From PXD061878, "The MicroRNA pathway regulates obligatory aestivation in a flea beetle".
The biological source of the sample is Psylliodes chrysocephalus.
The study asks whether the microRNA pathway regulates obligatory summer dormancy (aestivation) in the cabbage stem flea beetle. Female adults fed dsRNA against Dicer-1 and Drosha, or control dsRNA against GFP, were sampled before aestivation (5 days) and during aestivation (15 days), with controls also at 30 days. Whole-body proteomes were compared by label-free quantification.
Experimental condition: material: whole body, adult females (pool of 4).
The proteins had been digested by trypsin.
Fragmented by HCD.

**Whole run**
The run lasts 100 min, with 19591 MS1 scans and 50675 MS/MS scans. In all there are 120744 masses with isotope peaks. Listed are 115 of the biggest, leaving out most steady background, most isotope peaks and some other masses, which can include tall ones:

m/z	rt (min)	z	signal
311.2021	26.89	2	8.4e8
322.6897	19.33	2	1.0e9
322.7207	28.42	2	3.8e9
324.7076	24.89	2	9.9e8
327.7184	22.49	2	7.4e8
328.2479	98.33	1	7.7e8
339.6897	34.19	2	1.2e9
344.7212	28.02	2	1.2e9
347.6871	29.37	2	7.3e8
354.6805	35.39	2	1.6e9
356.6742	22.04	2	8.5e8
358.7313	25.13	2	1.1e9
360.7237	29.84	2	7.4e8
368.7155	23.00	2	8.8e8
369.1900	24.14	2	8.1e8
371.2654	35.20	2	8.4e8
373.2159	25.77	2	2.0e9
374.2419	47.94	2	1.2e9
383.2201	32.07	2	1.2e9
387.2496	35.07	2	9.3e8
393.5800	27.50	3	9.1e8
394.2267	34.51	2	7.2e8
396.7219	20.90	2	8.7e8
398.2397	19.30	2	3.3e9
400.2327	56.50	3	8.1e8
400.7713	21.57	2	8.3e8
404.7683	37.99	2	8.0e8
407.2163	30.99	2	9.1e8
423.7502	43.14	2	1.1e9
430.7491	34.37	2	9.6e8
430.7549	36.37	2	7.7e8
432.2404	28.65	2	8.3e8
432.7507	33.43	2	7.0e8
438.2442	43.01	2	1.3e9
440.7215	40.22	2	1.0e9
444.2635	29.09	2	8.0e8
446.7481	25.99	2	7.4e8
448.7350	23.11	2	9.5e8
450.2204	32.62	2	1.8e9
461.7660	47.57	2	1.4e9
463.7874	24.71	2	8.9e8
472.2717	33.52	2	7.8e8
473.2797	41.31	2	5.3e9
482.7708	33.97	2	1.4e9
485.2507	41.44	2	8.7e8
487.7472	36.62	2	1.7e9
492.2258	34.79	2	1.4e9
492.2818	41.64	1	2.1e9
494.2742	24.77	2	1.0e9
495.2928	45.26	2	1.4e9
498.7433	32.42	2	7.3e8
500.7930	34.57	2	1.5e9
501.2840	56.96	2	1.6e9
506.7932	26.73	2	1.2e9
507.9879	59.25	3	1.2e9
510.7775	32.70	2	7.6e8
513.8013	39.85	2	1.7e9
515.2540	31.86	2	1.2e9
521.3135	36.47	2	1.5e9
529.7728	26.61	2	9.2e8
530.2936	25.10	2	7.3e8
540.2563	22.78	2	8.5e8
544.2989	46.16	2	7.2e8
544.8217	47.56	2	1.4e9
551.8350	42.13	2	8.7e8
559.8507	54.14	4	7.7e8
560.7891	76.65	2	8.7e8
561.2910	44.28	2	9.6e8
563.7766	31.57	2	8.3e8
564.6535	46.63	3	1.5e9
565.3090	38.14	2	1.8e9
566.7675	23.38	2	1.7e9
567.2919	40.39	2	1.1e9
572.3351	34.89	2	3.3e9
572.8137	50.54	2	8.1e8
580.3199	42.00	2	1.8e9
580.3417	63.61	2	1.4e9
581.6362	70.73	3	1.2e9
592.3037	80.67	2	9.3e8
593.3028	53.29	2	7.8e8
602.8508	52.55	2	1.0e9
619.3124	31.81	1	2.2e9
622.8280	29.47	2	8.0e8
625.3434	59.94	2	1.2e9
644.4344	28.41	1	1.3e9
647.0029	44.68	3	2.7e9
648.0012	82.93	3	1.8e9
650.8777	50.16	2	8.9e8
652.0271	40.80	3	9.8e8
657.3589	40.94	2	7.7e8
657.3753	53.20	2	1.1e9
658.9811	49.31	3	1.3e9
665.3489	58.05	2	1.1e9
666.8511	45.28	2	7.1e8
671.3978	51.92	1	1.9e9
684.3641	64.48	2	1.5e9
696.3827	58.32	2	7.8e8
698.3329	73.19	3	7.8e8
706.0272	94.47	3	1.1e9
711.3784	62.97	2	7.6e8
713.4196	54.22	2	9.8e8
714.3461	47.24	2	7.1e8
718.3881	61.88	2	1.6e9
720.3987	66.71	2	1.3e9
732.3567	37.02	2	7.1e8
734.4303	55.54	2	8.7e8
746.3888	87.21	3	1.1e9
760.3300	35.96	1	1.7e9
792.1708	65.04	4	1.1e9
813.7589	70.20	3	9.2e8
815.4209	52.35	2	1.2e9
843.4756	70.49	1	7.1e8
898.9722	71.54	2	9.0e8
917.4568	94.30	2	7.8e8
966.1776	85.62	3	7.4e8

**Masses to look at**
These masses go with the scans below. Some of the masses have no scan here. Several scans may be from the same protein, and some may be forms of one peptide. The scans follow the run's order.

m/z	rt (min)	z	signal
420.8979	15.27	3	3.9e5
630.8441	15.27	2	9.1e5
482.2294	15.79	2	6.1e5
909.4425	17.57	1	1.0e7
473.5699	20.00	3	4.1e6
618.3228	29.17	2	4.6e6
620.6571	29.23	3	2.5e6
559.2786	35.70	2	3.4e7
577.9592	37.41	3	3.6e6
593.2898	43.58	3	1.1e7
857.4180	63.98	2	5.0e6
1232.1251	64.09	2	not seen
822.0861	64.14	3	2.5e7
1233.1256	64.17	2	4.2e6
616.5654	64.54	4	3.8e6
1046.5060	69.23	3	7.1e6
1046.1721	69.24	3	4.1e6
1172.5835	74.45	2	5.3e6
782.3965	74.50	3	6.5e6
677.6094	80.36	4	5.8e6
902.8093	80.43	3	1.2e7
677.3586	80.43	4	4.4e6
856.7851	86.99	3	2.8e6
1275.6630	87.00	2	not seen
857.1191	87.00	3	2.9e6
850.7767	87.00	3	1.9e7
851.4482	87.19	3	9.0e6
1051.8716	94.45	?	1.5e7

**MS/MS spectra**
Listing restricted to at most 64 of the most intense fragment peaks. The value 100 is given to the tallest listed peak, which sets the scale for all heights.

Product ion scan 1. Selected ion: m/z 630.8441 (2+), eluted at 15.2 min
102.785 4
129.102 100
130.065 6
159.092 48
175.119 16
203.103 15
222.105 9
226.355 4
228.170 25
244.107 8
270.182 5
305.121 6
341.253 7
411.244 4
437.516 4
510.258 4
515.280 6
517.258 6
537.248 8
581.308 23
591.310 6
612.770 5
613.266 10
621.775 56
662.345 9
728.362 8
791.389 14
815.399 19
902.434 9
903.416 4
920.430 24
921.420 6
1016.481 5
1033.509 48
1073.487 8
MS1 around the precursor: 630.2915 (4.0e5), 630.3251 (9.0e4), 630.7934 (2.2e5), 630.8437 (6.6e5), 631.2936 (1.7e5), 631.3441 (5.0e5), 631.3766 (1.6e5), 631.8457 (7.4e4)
Proposed peptides: {"VKLEEAGNATTK": "very strong"}
What each peak is: 591.310 [y6], 662.345 [y7], 791.389 [y8], 920.430 [y9], 1033.509 [y10], 517.258 [y10²⁺], 581.308 [y11²⁺], 228.170 [b2], 341.253 [b3], 129.102 [y1-H2O], 903.416 [y9-NH3], 1016.481 [y10-NH3]

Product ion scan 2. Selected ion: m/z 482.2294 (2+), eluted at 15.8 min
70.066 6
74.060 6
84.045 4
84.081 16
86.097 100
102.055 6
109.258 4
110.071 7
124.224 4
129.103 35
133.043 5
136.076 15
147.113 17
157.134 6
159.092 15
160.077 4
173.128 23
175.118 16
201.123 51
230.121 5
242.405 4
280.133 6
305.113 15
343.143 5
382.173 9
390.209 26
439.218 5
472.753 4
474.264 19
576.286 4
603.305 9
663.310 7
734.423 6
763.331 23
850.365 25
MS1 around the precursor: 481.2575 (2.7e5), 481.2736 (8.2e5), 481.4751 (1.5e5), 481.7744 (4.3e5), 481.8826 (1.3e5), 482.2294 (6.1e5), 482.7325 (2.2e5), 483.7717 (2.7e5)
Proposed peptides: {"ISC(+57.02)EAVER": "strong"}
What each peak is: 175.118 [y1], 474.264 [y4], 603.305 [y5], 763.331 [y6], 382.173 [y6²⁺], 850.365 [y7], 201.123 [b2], 343.143 [b3-H2O], 173.128 [a2], 84.045 [immonium E-H2O], 86.097 [immonium L/I], 102.055 [immonium E], 133.043 [immonium C(cam)]

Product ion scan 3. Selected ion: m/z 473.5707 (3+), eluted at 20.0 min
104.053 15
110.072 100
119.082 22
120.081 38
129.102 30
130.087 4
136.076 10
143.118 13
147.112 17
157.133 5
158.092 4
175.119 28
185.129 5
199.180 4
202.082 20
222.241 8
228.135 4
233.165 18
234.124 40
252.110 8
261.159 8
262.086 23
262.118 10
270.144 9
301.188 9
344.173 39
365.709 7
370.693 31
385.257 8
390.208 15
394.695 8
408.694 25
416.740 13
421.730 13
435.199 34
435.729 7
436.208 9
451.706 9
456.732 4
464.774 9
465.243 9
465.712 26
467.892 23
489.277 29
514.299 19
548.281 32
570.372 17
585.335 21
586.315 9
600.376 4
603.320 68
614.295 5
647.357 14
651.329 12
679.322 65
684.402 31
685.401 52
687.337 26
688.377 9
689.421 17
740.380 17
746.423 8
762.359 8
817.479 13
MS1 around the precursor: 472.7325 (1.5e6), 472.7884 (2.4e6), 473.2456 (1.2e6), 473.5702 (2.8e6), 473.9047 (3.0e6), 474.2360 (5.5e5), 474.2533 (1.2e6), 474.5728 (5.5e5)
Proposed peptides: {"RYDLMHNVNTR": "very strong"}
What each peak is: 175.119 [y1], 390.208 [y3], 489.277 [y4], 603.320 [y5], 740.380 [y6], 370.693 [y6²⁺], 436.208 [y7²⁺], 435.199 [b3], 548.281 [b4], 679.322 [b5], 408.694 [b6²⁺], 465.712 [b7²⁺], 158.092 [y1-NH3], 651.329 [a5], 467.892 [precursor-NH3³⁺], 252.110 [int. HN], 104.053 [immonium M], 110.072 [immonium H], 136.076 [immonium Y]

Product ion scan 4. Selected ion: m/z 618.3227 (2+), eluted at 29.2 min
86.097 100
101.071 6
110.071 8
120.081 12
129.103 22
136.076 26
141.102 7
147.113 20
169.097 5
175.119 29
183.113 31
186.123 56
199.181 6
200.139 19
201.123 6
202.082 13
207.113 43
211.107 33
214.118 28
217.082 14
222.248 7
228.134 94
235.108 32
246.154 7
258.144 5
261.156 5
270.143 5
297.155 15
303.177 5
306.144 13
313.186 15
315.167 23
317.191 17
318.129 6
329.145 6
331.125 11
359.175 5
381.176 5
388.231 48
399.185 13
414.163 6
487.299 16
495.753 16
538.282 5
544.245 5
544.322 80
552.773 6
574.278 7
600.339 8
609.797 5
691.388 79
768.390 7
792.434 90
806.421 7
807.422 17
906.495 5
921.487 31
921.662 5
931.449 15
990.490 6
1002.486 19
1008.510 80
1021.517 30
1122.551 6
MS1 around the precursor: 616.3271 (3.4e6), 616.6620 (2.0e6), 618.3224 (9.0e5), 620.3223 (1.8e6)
Proposed peptides: {"LNSETFGVAAAR": "very strong"}
What each peak is: 175.119 [y1], 246.154 [y2], 317.191 [y3], 388.231 [y4], 487.299 [y5], 544.322 [y6], 691.388 [y7], 792.434 [y8], 921.487 [y9], 1008.510 [y10], 1122.551 [y11], 228.134 [b2], 315.167 [b3], 990.490 [b10], 495.753 [y10-H2O²⁺], 552.773 [y11-H2O²⁺], 211.107 [b2-NH3], 297.155 [b3-H2O], 200.139 [a2], 202.082 [int. NS], 214.118 [int. AAA], 217.082 [int. SE], 306.144 [int. TFG], 313.186 [int. VAAA], 318.129 [int. SET], 331.125 [int. NSE], 86.097 [immonium L/I], 120.081 [immonium F]

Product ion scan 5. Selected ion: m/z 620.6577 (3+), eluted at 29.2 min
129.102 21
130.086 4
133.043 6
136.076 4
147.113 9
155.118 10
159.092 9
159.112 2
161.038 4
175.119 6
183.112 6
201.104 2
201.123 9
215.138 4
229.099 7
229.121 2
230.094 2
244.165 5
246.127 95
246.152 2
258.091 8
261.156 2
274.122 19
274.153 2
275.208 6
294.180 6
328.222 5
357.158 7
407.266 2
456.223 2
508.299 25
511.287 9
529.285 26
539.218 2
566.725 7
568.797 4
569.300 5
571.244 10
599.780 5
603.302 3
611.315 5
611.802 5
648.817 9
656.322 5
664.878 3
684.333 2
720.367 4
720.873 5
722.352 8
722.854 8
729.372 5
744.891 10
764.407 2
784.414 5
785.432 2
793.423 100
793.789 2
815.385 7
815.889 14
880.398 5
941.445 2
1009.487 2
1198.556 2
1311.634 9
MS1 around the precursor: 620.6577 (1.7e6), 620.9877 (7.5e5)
Proposed peptides: {"C(+57.02)LPC(+57.02)VVDVRDEGAIKK picked at isotope +1": "strong"}
What each peak is: 147.113 [y1], 275.208 [y2], 508.299 [y9²⁺], 664.878 [y12²⁺], 744.891 [y13²⁺], 793.423 [y14²⁺], 529.285 [y14³⁺], 274.122 [b2], 129.102 [y1-H2O], 130.086 [y1-NH3], 784.414 [y14-H2O²⁺], 133.043 [a1], 246.127 [a2], 230.094 [int. PC(+57.02)-CO], 258.091 [int. PC(+57.02)], 357.158 [int. PC(+57.02)V], 456.223 [int. PC(+57.02)VV]

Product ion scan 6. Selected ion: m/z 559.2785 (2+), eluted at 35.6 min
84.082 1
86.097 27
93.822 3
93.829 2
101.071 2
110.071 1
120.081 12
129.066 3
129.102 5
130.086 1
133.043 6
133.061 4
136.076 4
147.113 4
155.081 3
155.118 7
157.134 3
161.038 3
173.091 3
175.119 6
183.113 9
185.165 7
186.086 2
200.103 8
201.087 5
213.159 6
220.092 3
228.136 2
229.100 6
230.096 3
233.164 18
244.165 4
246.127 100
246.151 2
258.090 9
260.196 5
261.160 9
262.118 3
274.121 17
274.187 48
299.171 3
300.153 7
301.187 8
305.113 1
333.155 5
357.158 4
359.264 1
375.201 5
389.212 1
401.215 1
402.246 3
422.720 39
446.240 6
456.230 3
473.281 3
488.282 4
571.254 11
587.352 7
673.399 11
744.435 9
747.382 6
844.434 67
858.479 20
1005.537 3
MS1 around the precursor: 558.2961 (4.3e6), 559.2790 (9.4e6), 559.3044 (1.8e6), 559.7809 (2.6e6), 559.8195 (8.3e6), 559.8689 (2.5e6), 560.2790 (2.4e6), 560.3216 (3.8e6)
Proposed peptides: {"C(+57.02)LPC(+57.02)VVDVR": "very strong"}
What each peak is: 175.119 [y1], 274.187 [y2], 389.212 [y3], 488.282 [y4], 587.352 [y5], 747.382 [y6], 844.434 [y7], 422.720 [y7²⁺], 274.121 [b2], 133.043 [a1], 246.127 [a2], 230.096 [int. PC(+57.02)-CO], 258.090 [int. PC(+57.02)], 357.158 [int. PC(+57.02)V], 456.230 [int. PC(+57.02)VV], 571.254 [int. PC(+57.02)VVD], 86.097 [immonium L/I]
Likely also present: IFNAISAGVAR, 2+, precursor 559.82. Ions: 261.160 [b2], 375.201 [b3], 402.246 [y4], 446.240 [b4], 473.281 [y5], 673.399 [y7], 744.435 [y8], 858.479 [y9]

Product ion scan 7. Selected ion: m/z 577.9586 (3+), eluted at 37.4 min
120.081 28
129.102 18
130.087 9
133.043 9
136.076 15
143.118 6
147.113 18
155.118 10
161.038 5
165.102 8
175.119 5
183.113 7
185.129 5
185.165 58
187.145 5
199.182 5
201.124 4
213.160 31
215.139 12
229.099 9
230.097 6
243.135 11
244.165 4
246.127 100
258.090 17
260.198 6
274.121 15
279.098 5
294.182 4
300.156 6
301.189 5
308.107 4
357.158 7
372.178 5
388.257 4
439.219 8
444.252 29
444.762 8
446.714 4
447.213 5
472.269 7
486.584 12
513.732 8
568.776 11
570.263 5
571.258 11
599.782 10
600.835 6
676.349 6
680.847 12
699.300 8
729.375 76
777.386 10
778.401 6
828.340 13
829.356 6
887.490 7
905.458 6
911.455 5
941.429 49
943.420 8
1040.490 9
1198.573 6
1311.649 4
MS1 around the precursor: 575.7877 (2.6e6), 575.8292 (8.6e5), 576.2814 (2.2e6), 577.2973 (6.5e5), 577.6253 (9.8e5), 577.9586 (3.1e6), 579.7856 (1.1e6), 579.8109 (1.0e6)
Proposed peptides: {"C(+57.02)LPC(+57.02)VVDVRDEGAIK picked at isotope +1": "very strong"}
What each peak is: 147.113 [y1], 260.198 [y2], 388.257 [y4], 887.490 [y8], 444.252 [y8²⁺], 600.835 [y11²⁺], 680.847 [y12²⁺], 729.375 [y13²⁺], 486.584 [y13³⁺], 274.121 [b2], 943.420 [b8], 129.102 [y1-H2O], 130.087 [y1-NH3], 133.043 [a1], 246.127 [a2], 357.158 [int. PC(+57.02)V], 571.258 [int. PC(+57.02)VVD]

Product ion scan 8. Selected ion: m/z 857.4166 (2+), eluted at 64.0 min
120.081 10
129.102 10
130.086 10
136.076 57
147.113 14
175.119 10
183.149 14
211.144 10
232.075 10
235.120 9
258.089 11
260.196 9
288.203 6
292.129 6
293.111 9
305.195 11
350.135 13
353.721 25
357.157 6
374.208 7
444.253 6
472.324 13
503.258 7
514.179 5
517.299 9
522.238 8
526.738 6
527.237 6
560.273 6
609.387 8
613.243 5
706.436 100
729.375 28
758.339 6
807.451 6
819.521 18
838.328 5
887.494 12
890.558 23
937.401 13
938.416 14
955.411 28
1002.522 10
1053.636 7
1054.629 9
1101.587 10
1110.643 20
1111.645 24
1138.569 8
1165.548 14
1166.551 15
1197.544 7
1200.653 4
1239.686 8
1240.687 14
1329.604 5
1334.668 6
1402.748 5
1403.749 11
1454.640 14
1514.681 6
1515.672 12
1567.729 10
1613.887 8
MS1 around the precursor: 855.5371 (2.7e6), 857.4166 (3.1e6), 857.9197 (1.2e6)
Proposed peptides: {"C(+39.99)LPC(+57.02)VVDVRDEGAIK": "moderate"}
What each peak is: 147.113 [y1], 260.196 [y2], 517.299 [y5], 887.494 [y8], 444.253 [y8²⁺], 1002.522 [y9], 1101.587 [y10], 1200.653 [y11], 729.375 [y13²⁺], 514.179 [b4], 613.243 [b5], 1197.544 [b10], 1454.640 [b13], 1567.729 [b14], 129.102 [y1-H2O], 130.086 [y1-NH3]

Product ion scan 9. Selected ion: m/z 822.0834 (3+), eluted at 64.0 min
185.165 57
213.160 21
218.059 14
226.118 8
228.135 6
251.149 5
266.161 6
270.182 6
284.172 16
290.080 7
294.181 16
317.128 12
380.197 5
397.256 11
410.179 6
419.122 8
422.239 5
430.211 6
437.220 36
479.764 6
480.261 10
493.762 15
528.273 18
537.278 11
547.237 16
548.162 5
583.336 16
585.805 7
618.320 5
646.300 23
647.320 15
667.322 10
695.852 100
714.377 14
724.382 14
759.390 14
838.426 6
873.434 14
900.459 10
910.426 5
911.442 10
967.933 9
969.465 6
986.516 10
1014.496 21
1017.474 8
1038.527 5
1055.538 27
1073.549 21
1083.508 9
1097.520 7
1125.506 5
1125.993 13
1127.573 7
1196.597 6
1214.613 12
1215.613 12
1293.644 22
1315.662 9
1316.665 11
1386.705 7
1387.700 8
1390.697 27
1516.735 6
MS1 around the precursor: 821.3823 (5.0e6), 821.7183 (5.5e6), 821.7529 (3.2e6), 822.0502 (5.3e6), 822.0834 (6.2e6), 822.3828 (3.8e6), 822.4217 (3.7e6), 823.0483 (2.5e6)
Proposed peptides: {"SNHAHVLNLSPPLNMNPFWFK picked at isotope +1": "very strong"}
What each peak is: 294.181 [y2], 480.261 [y3], 724.382 [y5], 838.426 [y6], 969.465 [y7], 1083.508 [y8], 1196.597 [y9], 1293.644 [y10], 647.320 [y10²⁺], 1390.697 [y11], 695.852 [y11²⁺], 410.179 [b4], 547.237 [b5], 646.300 [b6], 759.390 [b7], 380.197 [b7²⁺], 873.434 [b8], 437.220 [b8²⁺], 986.516 [b9], 493.762 [b9²⁺], 1073.549 [b10], 537.278 [b10²⁺], 585.805 [b11²⁺], 1055.538 [b10-H2O], 528.273 [b10-H2O²⁺], 185.165 [int. VL-CO], 213.160 [int. VL], 228.135 [int. LN], 422.239 [int. PPLN], 667.322 [int. PPLNMN]

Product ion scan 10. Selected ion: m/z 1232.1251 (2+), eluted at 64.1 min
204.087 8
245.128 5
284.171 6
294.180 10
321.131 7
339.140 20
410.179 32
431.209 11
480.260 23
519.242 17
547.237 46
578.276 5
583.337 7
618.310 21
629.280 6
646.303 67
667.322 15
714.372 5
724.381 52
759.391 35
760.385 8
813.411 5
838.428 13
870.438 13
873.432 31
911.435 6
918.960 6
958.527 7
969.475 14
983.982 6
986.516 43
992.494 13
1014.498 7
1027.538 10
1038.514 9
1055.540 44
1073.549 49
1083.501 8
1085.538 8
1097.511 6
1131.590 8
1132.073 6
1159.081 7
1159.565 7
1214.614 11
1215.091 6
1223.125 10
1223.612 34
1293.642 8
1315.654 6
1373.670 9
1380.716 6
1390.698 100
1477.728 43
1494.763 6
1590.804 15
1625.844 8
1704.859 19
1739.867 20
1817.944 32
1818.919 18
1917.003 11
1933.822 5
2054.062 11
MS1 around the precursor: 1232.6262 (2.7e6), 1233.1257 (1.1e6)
Proposed peptides: {"SNHAHVLNLSPPLNMNPFWFK": "very strong"}
What each peak is: 294.180 [y2], 480.260 [y3], 724.381 [y5], 838.428 [y6], 969.475 [y7], 1083.501 [y8], 1293.642 [y10], 1390.698 [y11], 1477.728 [y12], 1590.804 [y13], 1704.859 [y14], 1817.944 [y15], 1917.003 [y16], 2054.062 [y17], 1027.538 [y17²⁺], 1131.590 [y19²⁺], 339.140 [b3], 410.179 [b4], 547.237 [b5], 646.303 [b6], 759.391 [b7], 873.432 [b8], 986.516 [b9], 1073.549 [b10], 1380.716 [b13], 1494.763 [b14], 1625.844 [b15], 813.411 [b15²⁺], 1739.867 [b16], 870.438 [b16²⁺], 918.960 [b17²⁺], 992.494 [b18²⁺], 1085.538 [b19²⁺], 1159.081 [b20²⁺], 1373.670 [y11-NH3], 321.131 [b3-H2O], 629.280 [b6-NH3], 1055.540 [b10-H2O], 1818.919 [b17-H2O], 983.982 [b18-NH3²⁺], 519.242 [a5], 618.310 [a6], 958.527 [a9], 1223.125 [precursor-H2O²⁺], 1223.612 [precursor-NH3²⁺], 245.128 [int. PF], 431.209 [int. PFW], 578.276 [int. PFWF], 667.322 [int. PPLNMN]

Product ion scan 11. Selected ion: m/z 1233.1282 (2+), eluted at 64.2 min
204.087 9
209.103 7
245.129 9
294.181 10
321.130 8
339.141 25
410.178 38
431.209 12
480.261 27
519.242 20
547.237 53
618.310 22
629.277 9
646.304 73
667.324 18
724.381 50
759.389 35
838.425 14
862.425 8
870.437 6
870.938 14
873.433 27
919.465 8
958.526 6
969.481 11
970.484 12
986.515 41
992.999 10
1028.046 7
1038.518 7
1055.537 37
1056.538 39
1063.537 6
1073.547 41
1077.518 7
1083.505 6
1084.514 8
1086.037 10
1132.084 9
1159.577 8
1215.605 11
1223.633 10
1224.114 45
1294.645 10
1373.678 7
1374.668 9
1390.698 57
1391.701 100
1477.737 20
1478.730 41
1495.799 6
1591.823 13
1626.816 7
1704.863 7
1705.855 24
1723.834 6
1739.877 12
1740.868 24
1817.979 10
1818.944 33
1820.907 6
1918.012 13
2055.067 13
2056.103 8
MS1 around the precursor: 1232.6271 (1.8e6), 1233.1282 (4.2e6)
Proposed peptides: {"SNHAHVLNLSPPLN(+0.98)MNPFWFK picked at isotope +1": "strong"}
What each peak is: 294.181 [y2], 480.261 [y3], 724.381 [y5], 838.425 [y6], 969.481 [y7], 1084.514 [y8], 1294.645 [y10], 1391.701 [y11], 1478.730 [y12], 1591.823 [y13], 1705.855 [y14], 1818.944 [y15], 1918.012 [y16], 2055.067 [y17], 1028.046 [y17²⁺], 1063.537 [y18²⁺], 1132.084 [y19²⁺], 339.141 [b3], 410.178 [b4], 547.237 [b5], 646.304 [b6], 759.389 [b7], 873.433 [b8], 986.515 [b9], 1073.547 [b10], 1495.799 [b14], 1626.816 [b15], 1740.868 [b16], 870.938 [b16²⁺], 919.465 [b17²⁺], 992.999 [b18²⁺], 1086.037 [b19²⁺], 1159.577 [b20²⁺], 1374.668 [y11-NH3], 321.130 [b3-H2O], 629.277 [b6-NH3], 1055.537 [b10-H2O], 1056.538 [b10-NH3], 1477.737 [b14-H2O], 1723.834 [b16-NH3], 862.425 [b16-NH3²⁺], 1820.907 [b17-NH3], 1077.518 [b19-NH3²⁺], 958.526 [a9], 1223.633 [precursor-H2O²⁺], 1224.114 [precursor-NH3²⁺], 209.103 [int. HA], 245.129 [int. PF], 431.209 [int. PFW], 970.484 [y7 isotope]

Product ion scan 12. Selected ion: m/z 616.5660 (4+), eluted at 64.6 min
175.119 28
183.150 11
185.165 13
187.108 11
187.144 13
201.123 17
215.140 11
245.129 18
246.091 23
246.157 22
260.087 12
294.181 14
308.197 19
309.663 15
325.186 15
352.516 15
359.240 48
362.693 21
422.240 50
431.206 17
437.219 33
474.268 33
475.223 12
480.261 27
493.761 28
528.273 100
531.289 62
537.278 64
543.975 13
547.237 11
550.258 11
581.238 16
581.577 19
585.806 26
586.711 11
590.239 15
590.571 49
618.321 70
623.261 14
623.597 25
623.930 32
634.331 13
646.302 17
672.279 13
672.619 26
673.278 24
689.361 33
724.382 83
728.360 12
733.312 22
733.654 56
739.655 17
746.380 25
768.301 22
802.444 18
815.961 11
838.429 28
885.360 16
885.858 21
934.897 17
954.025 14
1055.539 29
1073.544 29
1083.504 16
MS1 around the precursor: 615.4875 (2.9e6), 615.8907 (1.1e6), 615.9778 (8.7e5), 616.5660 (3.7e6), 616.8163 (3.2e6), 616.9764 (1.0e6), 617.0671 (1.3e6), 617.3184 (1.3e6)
Same neutral mass as scan 10, in a different charge state. The peaks in common include that scan's b5, b6, b10, y2, y3, y5, y6 and y8.
Proposed peptides: {"SNHAHVLNLSPPLNMNPFWFK": "very strong"}
What each peak is: 294.181 [y2], 480.261 [y3], 724.382 [y5], 362.693 [y5²⁺], 838.429 [y6], 1083.504 [y8], 547.237 [b5], 646.302 [b6], 437.219 [b8²⁺], 493.761 [b9²⁺], 1073.544 [b10], 537.278 [b10²⁺], 585.806 [b11²⁺], 634.331 [b12²⁺], 1055.539 [b10-H2O], 528.273 [b10-H2O²⁺], 308.197 [int. PPL], 325.186 [int. PLN], 422.240 [int. PPLN], 431.206 [int. PFW]

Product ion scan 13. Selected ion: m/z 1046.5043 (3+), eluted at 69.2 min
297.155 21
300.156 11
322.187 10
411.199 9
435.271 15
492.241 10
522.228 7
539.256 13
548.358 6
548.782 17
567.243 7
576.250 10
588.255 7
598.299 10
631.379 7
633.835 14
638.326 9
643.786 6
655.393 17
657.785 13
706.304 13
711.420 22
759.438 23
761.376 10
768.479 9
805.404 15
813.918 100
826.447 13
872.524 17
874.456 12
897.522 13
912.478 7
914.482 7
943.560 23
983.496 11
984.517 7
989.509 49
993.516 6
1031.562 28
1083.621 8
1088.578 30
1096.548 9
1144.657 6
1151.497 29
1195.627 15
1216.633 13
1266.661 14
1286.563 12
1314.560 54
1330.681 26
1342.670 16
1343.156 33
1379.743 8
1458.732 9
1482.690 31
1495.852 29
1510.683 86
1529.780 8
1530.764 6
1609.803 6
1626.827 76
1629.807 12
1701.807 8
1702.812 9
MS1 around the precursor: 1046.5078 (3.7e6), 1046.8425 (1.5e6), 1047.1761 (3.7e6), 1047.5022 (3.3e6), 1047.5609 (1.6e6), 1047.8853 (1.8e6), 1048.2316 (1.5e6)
Proposed peptides: {"SFGTEDRETQYPVPAQNQVYDYILFR picked at isotope +1": "very strong"}
What each peak is: 322.187 [y2], 435.271 [y3], 548.358 [y4], 711.420 [y5], 826.447 [y6], 989.509 [y7], 1088.578 [y8], 1216.633 [y9], 1330.681 [y10], 1458.732 [y11], 1529.780 [y12], 1626.827 [y13], 813.918 [y13²⁺], 993.516 [y16²⁺], 1151.497 [b10], 576.250 [b10²⁺], 1314.560 [b11], 657.785 [b11²⁺], 706.304 [b12²⁺], 1510.683 [b13], 1609.803 [y13-NH3], 805.404 [y13-NH3²⁺], 567.243 [b10-H2O²⁺], 1286.563 [b22-NH3²⁺], 1482.690 [a13], 297.155 [int. PAQ], 411.199 [int. PAQN], 539.256 [int. PAQNQ], 638.326 [int. PAQNQV]

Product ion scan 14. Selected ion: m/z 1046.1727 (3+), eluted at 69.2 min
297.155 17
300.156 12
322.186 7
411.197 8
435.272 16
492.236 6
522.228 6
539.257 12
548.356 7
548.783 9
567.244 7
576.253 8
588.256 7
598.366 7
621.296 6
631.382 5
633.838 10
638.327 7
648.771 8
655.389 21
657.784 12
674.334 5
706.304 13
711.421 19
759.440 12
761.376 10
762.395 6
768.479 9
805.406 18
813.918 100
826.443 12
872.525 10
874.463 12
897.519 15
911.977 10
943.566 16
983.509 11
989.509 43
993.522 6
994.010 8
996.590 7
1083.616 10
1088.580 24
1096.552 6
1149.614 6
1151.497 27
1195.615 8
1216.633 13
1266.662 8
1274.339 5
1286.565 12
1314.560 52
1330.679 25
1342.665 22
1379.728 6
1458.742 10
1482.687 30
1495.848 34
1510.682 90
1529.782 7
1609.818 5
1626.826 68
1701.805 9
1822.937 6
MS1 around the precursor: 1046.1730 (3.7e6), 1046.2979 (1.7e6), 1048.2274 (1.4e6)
Proposed peptides: {"SFGTEDRETQYPVPAQNQVYDYILFR": "very strong"}
What each peak is: 322.186 [y2], 435.272 [y3], 548.356 [y4], 711.421 [y5], 826.443 [y6], 989.509 [y7], 1088.580 [y8], 1216.633 [y9], 1330.679 [y10], 1458.742 [y11], 1529.782 [y12], 1626.826 [y13], 813.918 [y13²⁺], 1822.937 [y15], 911.977 [y15²⁺], 1151.497 [b10], 576.253 [b10²⁺], 1314.560 [b11], 657.784 [b11²⁺], 706.304 [b12²⁺], 1510.682 [b13], 1609.818 [y13-NH3], 805.406 [y13-NH3²⁺], 567.244 [b10-H2O²⁺], 648.771 [b11-H2O²⁺], 1286.565 [b22-NH3²⁺], 1482.687 [a13], 297.155 [int. PAQ], 411.197 [int. PAQN], 539.257 [int. PAQNQ], 638.327 [int. PAQNQV]

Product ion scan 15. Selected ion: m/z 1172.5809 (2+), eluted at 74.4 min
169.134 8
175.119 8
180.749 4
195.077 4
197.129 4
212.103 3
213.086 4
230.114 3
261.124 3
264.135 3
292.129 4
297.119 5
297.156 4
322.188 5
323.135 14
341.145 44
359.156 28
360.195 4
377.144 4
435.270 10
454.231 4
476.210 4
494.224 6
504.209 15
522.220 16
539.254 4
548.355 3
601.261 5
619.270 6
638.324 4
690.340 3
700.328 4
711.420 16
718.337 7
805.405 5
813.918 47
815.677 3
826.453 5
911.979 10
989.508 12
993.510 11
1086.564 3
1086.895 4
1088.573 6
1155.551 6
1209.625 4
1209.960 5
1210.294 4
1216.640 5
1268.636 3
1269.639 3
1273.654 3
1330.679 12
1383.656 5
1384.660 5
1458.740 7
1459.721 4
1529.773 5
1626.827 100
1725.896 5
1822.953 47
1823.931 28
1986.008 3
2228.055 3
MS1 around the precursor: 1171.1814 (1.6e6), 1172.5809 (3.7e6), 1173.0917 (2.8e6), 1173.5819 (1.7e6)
Against scan 14, the neutral mass is about 792.35 Da lighter. Recurring here: that scan's y9, y10, y11, y12, y13, y13²⁺, y15 and y15²⁺. Shifted by that mass: scan 14's b10 to 359.156 (b3 here), b11 to 522.220 (b4 here), b13 to 718.337 (b6 here).
Proposed peptides: {"ETQYPVPAQNQVYDYILFR": "very strong"}
What each peak is: 175.119 [y1], 322.188 [y2], 435.270 [y3], 548.355 [y4], 711.420 [y5], 826.453 [y6], 989.508 [y7], 1088.573 [y8], 1216.640 [y9], 1330.679 [y10], 1458.740 [y11], 1529.773 [y12], 1626.827 [y13], 813.918 [y13²⁺], 1725.896 [y14], 1822.953 [y15], 911.979 [y15²⁺], 1986.008 [y16], 993.510 [y16²⁺], 359.156 [b3], 522.220 [b4], 619.270 [b5], 718.337 [b6], 805.405 [y13-NH3²⁺], 213.086 [b2-H2O], 341.145 [b3-H2O], 504.209 [b4-H2O], 601.261 [b5-H2O], 700.328 [b6-H2O], 494.224 [a4], 169.134 [int. PV-CO], 197.129 [int. PV], 212.103 [int. TQ-H2O], 230.114 [int. TQ], 261.124 [int. YP], 264.135 [int. QY-CO], 292.129 [int. QY], 297.156 [int. PAQ], 539.254 [int. PAQNQ], 638.324 [int. PAQNQV]

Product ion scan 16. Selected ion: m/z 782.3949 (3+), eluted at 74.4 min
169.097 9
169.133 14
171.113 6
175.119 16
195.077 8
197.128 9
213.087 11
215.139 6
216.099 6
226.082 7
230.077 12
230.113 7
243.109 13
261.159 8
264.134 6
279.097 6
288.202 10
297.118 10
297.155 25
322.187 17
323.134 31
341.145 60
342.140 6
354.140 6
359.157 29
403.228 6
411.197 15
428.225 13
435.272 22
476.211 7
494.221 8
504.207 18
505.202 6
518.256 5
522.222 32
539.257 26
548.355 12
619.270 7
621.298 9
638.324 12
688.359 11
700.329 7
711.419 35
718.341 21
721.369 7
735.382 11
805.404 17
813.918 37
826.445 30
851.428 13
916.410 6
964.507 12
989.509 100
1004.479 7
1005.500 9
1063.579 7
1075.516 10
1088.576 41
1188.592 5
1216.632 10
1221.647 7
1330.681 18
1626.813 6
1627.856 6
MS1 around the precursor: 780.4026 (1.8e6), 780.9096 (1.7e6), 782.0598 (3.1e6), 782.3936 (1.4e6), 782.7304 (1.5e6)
Proposed peptides: {"ETQYPVPAQNQVYDYILFR picked at isotope +1": "very strong"}
What each peak is: 175.119 [y1], 322.187 [y2], 435.272 [y3], 548.355 [y4], 711.419 [y5], 826.445 [y6], 989.509 [y7], 1088.576 [y8], 1216.632 [y9], 1330.681 [y10], 813.918 [y13²⁺], 359.157 [b3], 522.222 [b4], 619.270 [b5], 718.341 [b6], 805.404 [y13-NH3²⁺], 213.087 [b2-H2O], 341.145 [b3-H2O], 504.207 [b4-H2O], 700.329 [b6-H2O], 494.221 [a4], 169.097 [int. PA], 169.133 [int. PV-CO], 197.128 [int. PV], 230.113 [int. TQ], 243.109 [int. QN], 261.159 [int. LF], 279.097 [int. YD], 297.155 [int. PAQ], 411.197 [int. PAQN], 539.257 [int. PAQNQ], 638.324 [int. PAQNQV]

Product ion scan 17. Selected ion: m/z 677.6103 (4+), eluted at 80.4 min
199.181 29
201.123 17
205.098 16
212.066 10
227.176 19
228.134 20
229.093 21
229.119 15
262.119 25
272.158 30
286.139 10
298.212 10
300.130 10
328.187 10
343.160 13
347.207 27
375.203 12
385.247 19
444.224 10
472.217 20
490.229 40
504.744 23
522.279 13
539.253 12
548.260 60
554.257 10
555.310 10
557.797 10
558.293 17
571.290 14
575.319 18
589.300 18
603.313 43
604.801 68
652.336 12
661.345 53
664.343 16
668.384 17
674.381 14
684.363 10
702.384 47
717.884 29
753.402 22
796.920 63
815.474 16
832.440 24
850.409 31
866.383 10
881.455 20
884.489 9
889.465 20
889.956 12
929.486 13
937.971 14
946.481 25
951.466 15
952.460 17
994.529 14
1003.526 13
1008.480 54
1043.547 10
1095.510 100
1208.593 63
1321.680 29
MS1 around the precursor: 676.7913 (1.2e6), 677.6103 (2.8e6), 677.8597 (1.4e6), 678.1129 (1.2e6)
Proposed peptides: {"FGGIDIVINNASAIILSGTGETEMKR picked at isotope +1": "very strong"}
What each peak is: 664.343 [y5], 850.409 [y7], 951.466 [y8], 1008.480 [y9], 504.744 [y9²⁺], 1095.510 [y10], 548.260 [y10²⁺], 1208.593 [y11], 604.801 [y11²⁺], 1321.680 [y12], 661.345 [y12²⁺], 717.884 [y13²⁺], 753.402 [y14²⁺], 796.920 [y15²⁺], 832.440 [y16²⁺], 889.465 [y17²⁺], 946.481 [y18²⁺], 205.098 [b2], 262.119 [b3], 375.203 [b4], 490.229 [b5], 603.313 [b6], 702.384 [b7], 815.474 [b8], 1043.547 [b10], 539.253 [y10-H2O²⁺], 652.336 [y12-H2O²⁺], 937.971 [y18-NH3²⁺], 472.217 [b5-H2O], 347.207 [a4], 575.319 [a6], 199.181 [int. II-CO], 201.123 [int. LS], 227.176 [int. II], 228.134 [int. IN], 229.093 [int. NN], 229.119 [int. ID], 286.139 [int. GID], 298.212 [int. AII], 300.130 [int. NNA], 328.187 [int. DIV], 343.160 [int. GGID], 385.247 [int. SAII]

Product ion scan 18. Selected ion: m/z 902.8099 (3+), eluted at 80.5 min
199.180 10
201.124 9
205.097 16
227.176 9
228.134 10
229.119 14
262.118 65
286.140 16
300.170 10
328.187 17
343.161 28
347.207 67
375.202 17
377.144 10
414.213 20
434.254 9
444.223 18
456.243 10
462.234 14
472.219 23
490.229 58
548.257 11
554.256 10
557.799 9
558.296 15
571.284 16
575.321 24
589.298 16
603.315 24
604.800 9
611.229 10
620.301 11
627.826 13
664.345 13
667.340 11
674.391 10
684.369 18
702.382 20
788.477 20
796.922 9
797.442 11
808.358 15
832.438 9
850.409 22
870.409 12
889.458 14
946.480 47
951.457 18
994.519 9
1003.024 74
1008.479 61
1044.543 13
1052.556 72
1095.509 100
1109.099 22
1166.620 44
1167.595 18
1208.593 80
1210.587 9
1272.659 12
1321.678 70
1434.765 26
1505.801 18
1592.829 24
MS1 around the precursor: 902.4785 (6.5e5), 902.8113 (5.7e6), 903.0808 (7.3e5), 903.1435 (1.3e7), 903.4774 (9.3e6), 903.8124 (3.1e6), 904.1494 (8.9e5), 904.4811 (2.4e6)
Proposed peptides: {"FGGIDIVINNASAIILSGTGETEMKR": "very strong"}
What each peak is: 434.254 [y3], 664.345 [y5], 850.409 [y7], 951.457 [y8], 1008.479 [y9], 1095.509 [y10], 548.257 [y10²⁺], 1208.593 [y11], 604.800 [y11²⁺], 1321.678 [y12], 1434.765 [y13], 1505.801 [y14], 1592.829 [y15], 796.922 [y15²⁺], 832.438 [y16²⁺], 889.458 [y17²⁺], 946.480 [y18²⁺], 1003.024 [y19²⁺], 1052.556 [y20²⁺], 1109.099 [y21²⁺], 1166.620 [y22²⁺], 205.097 [b2], 262.118 [b3], 375.202 [b4], 490.229 [b5], 603.315 [b6], 702.382 [b7], 1272.659 [b13], 994.519 [y19-NH3²⁺], 472.219 [b5-H2O], 684.369 [b7-H2O], 347.207 [a4], 462.234 [a5], 575.321 [a6], 674.391 [a7], 199.180 [int. II-CO], 201.124 [int. LS], 227.176 [int. II], 228.134 [int. IN], 229.119 [int. ID], 286.140 [int. GID], 328.187 [int. DIV], 343.161 [int. GGID]

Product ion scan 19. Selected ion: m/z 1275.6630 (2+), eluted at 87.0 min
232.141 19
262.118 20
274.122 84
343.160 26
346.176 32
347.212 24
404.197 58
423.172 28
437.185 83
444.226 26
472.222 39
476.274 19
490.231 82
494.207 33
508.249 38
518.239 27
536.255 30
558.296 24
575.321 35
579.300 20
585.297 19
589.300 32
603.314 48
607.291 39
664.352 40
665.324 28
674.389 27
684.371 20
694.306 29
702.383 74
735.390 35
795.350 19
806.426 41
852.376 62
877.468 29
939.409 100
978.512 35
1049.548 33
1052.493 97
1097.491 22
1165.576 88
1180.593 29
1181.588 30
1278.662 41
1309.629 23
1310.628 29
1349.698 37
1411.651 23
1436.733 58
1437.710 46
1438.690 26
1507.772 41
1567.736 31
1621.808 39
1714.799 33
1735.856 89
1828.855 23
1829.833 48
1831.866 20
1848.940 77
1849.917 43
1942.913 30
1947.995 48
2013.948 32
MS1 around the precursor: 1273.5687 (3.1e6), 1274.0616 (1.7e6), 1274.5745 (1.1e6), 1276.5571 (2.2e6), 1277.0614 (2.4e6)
Against scan 18, this peptide measures about 156.10 Da lighter. The peaks in common include that scan's b3, b5, b6 and b7. Moved by the same mass: scan 18's y5 to 508.249 (y4 here), y7 to 694.306 (y6 here), y8 to 795.350 (y7 here), y9 to 852.376 (y8 here), y10 to 939.409 (y9 here).
Proposed peptides: {"FGGIDIVINNASAIILSGTGETEMK": "very strong"}
What each peak is: 508.249 [y4], 694.306 [y6], 795.350 [y7], 852.376 [y8], 939.409 [y9], 1052.493 [y10], 1165.576 [y11], 1278.662 [y12], 1349.698 [y13], 1436.733 [y14], 1507.772 [y15], 1621.808 [y16], 1735.856 [y17], 1848.940 [y18], 1947.995 [y19], 262.118 [b3], 490.231 [b5], 603.314 [b6], 702.383 [b7], 472.222 [b5-H2O], 585.297 [b6-H2O], 684.371 [b7-H2O], 575.321 [a6], 674.389 [a7], 343.160 [int. GGID]

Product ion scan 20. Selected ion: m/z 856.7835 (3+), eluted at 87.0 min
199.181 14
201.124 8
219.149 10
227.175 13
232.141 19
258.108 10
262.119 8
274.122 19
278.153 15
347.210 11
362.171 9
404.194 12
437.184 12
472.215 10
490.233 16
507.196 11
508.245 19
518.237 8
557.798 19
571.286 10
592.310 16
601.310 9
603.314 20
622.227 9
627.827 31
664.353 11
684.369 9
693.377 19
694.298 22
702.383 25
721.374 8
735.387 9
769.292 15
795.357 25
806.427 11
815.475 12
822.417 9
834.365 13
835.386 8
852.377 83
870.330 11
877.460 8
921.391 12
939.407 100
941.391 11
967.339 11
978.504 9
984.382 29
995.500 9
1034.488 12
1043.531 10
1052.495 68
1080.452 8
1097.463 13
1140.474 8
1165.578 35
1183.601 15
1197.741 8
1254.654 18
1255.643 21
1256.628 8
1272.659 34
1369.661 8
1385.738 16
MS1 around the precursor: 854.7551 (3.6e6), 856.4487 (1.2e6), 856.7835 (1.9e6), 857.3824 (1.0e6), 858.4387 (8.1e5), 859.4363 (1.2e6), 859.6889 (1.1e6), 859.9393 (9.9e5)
Proposed peptides: {"FGGIDIVINNASAIILSGTGETEM(+15.99)K picked at isotope +2": "moderate"}
What each peak is: 262.119 [b3], 490.233 [b5], 603.314 [b6], 702.383 [b7], 815.475 [b8], 1272.659 [b13], 1385.738 [b14], 472.215 [b5-H2O], 684.369 [b7-H2O], 1183.601 [b12-H2O], 1254.654 [b13-H2O], 1255.643 [b13-NH3]

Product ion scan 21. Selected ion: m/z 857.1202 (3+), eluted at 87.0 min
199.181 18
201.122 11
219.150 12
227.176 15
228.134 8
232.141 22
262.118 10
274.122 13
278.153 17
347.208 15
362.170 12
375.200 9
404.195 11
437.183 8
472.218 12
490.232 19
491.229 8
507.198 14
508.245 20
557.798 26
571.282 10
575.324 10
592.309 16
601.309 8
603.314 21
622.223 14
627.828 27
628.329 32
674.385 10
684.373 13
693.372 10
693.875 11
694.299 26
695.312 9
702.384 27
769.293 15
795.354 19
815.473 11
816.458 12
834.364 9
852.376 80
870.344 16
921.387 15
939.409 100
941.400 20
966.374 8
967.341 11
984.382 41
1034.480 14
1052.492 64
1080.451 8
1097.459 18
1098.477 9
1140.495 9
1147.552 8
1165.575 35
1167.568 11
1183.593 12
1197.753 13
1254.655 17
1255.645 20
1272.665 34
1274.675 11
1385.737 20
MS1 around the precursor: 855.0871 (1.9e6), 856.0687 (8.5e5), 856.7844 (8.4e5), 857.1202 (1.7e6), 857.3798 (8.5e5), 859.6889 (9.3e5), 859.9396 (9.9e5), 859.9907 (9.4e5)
Proposed peptides: {"FGGIDIVINNASAIILSGTGETEM(+15.99)K picked at isotope +3": "moderate"}
What each peak is: 262.118 [b3], 375.200 [b4], 490.232 [b5], 603.314 [b6], 702.384 [b7], 815.473 [b8], 1272.665 [b13], 1385.737 [b14], 472.218 [b5-H2O], 684.373 [b7-H2O], 1183.593 [b12-H2O], 1254.655 [b13-H2O], 1255.645 [b13-NH3], 347.208 [a4], 575.324 [a6], 674.385 [a7]

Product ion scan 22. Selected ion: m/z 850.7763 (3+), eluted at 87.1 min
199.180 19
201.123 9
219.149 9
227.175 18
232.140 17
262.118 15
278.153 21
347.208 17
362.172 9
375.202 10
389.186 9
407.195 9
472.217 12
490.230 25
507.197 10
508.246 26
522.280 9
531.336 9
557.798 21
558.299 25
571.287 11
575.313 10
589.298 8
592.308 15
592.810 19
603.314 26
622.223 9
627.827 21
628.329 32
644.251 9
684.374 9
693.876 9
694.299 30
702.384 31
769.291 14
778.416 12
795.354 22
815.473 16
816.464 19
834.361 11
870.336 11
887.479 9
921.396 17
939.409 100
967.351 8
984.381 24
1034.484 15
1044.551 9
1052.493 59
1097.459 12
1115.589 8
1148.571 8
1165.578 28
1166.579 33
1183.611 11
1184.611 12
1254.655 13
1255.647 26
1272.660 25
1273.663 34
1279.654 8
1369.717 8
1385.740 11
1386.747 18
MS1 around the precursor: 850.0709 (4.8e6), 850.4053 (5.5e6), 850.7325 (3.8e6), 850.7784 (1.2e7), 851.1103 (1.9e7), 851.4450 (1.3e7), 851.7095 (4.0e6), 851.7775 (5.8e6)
Same neutral mass as scan 19, at another charge and at about the same time. Recurring here: scan 19's b6, b7, y4, y6, y7, y9, y10 and y11.
Proposed peptides: {"FGGIDIVINNASAIILSGTGETEMK": "very strong"}
What each peak is: 278.153 [y2], 407.195 [y3], 508.246 [y4], 694.299 [y6], 795.354 [y7], 939.409 [y9], 1052.493 [y10], 1165.578 [y11], 262.118 [b3], 375.202 [b4], 490.230 [b5], 603.314 [b6], 702.384 [b7], 815.473 [b8], 1272.660 [b13], 1385.740 [b14], 389.186 [y3-H2O], 834.361 [y8-H2O], 921.396 [y9-H2O], 1034.484 [y10-H2O], 472.217 [b5-H2O], 684.374 [b7-H2O], 1183.611 [b12-H2O], 1254.655 [b13-H2O], 1255.647 [b13-NH3], 347.208 [a4], 199.180 [int. II-CO], 201.123 [int. LS], 227.175 [int. II], 1166.579 [y11 isotope], 1184.611 [b12-H2O isotope], 1273.663 [b13 isotope], 1386.747 [b14 isotope]

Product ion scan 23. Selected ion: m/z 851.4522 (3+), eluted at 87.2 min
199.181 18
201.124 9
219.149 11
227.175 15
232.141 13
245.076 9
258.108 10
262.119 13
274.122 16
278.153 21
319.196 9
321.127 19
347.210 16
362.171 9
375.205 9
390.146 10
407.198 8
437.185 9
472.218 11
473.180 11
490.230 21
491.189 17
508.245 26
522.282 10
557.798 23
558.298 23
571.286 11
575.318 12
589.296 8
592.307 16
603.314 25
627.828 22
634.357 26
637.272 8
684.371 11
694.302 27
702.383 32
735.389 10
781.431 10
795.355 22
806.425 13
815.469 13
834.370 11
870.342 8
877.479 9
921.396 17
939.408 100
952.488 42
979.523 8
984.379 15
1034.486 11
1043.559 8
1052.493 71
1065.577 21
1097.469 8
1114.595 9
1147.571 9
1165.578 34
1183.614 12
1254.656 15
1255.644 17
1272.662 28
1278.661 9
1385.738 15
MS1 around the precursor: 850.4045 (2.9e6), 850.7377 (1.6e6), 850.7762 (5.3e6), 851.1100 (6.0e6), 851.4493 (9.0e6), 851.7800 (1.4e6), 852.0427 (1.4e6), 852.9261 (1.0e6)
Proposed peptides: {"FGGIDIVINNASAIILSGTGETEMK picked at isotope +2": "strong"}
What each peak is: 278.153 [y2], 407.198 [y3], 508.245 [y4], 694.302 [y6], 795.355 [y7], 939.408 [y9], 1052.493 [y10], 1165.578 [y11], 1278.661 [y12], 262.119 [b3], 375.205 [b4], 490.230 [b5], 603.314 [b6], 702.383 [b7], 815.469 [b8], 1043.559 [b10], 1114.595 [b11], 1272.662 [b13], 1385.738 [b14], 834.370 [y8-H2O], 921.396 [y9-H2O], 1034.486 [y10-H2O], 1147.571 [y11-H2O], 472.218 [b5-H2O], 684.371 [b7-H2O], 1183.614 [b12-H2O], 1254.656 [b13-H2O], 1255.644 [b13-NH3], 347.210 [a4], 575.318 [a6], 199.181 [int. II-CO], 201.124 [int. LS], 227.175 [int. II]

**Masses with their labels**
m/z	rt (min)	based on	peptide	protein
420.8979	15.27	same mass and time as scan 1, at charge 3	VKLEEAGNATTK	Protein LSM14 homolog B (A0A9P0CWN0)
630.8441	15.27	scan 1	VKLEEAGNATTK	Protein LSM14 homolog B (A0A9P0CWN0)
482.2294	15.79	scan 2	ISC(+57.02)EAVER	Protein LSM14 homolog B (A0A9P0CWN0)
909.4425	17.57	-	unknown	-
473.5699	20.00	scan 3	RYDLMHNVNTR	Hydroxysteroid dehydrogenase-like protein 2 (A0A9P0GF12)
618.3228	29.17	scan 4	LNSETFGVAAAR	Protein LSM14 homolog B (A0A9P0CWN0)
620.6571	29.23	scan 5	C(+57.02)LPC(+57.02)VVDVRDEGAIKK picked at isotope +1	Hydroxysteroid dehydrogenase-like protein 2 (A0A9P0GF12)
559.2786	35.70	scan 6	C(+57.02)LPC(+57.02)VVDVR	Hydroxysteroid dehydrogenase-like protein 2 (A0A9P0GF12)
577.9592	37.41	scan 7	C(+57.02)LPC(+57.02)VVDVRDEGAIK picked at isotope +1	Hydroxysteroid dehydrogenase-like protein 2 (A0A9P0GF12)
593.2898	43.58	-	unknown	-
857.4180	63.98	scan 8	C(+39.99)LPC(+57.02)VVDVRDEGAIK (uncertain)	Hydroxysteroid dehydrogenase-like protein 2 (A0A9P0GF12), if the peptide is right
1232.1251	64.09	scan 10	SNHAHVLNLSPPLNMNPFWFK	Hydroxysteroid dehydrogenase-like protein 2 (A0A9P0GF12)
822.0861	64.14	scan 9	SNHAHVLNLSPPLNMNPFWFK picked at isotope +1	Hydroxysteroid dehydrogenase-like protein 2 (A0A9P0GF12)
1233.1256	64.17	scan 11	SNHAHVLNLSPPLN(+0.98)MNPFWFK picked at isotope +1	Hydroxysteroid dehydrogenase-like protein 2 (A0A9P0GF12)
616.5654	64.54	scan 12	SNHAHVLNLSPPLNMNPFWFK	Hydroxysteroid dehydrogenase-like protein 2 (A0A9P0GF12)
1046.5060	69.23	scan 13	SFGTEDRETQYPVPAQNQVYDYILFR picked at isotope +1	Protein LSM14 homolog B (A0A9P0CWN0)
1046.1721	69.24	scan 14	SFGTEDRETQYPVPAQNQVYDYILFR	Protein LSM14 homolog B (A0A9P0CWN0)
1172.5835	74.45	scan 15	ETQYPVPAQNQVYDYILFR	Protein LSM14 homolog B (A0A9P0CWN0)
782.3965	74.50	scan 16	ETQYPVPAQNQVYDYILFR picked at isotope +1	Protein LSM14 homolog B (A0A9P0CWN0)
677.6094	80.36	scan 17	FGGIDIVINNASAIILSGTGETEMKR picked at isotope +1	Hydroxysteroid dehydrogenase-like protein 2 (A0A9P0GF12)
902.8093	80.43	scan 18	FGGIDIVINNASAIILSGTGETEMKR	Hydroxysteroid dehydrogenase-like protein 2 (A0A9P0GF12)
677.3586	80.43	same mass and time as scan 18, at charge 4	FGGIDIVINNASAIILSGTGETEMKR	Hydroxysteroid dehydrogenase-like protein 2 (A0A9P0GF12)
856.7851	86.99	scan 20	FGGIDIVINNASAIILSGTGETEM(+15.99)K picked at isotope +2 (uncertain)	Hydroxysteroid dehydrogenase-like protein 2 (A0A9P0GF12), if the peptide is right
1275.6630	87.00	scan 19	FGGIDIVINNASAIILSGTGETEMK	Hydroxysteroid dehydrogenase-like protein 2 (A0A9P0GF12)
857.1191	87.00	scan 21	FGGIDIVINNASAIILSGTGETEM(+15.99)K picked at isotope +3 (uncertain)	Hydroxysteroid dehydrogenase-like protein 2 (A0A9P0GF12), if the peptide is right
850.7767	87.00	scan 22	FGGIDIVINNASAIILSGTGETEMK	Hydroxysteroid dehydrogenase-like protein 2 (A0A9P0GF12)
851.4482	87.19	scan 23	FGGIDIVINNASAIILSGTGETEMK picked at isotope +2	Hydroxysteroid dehydrogenase-like protein 2 (A0A9P0GF12)
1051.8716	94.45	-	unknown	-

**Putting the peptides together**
- Scans 1, 2, 4, 13, 14, 15 and 16: 5 peptides of Protein LSM14 homolog B (PSYICH_LOCUS8285, A0A9P0CWN0). These scans cover residues 57-82, 391-402, 445-452 and 468-479 of its 596 residues.
- Scans 3, 5, 6, 7, 9, 10, 11, 12, 17, 18, 19, 22 and 23: 7 peptides of Hydroxysteroid dehydrogenase-like protein 2 (PSYICH_LOCUS8619, A0A9P0GF12). These scans cover residues 67-82, 91-126 and 142-162 of its 416 residues. Scans 8, 20 and 21 may belong here too.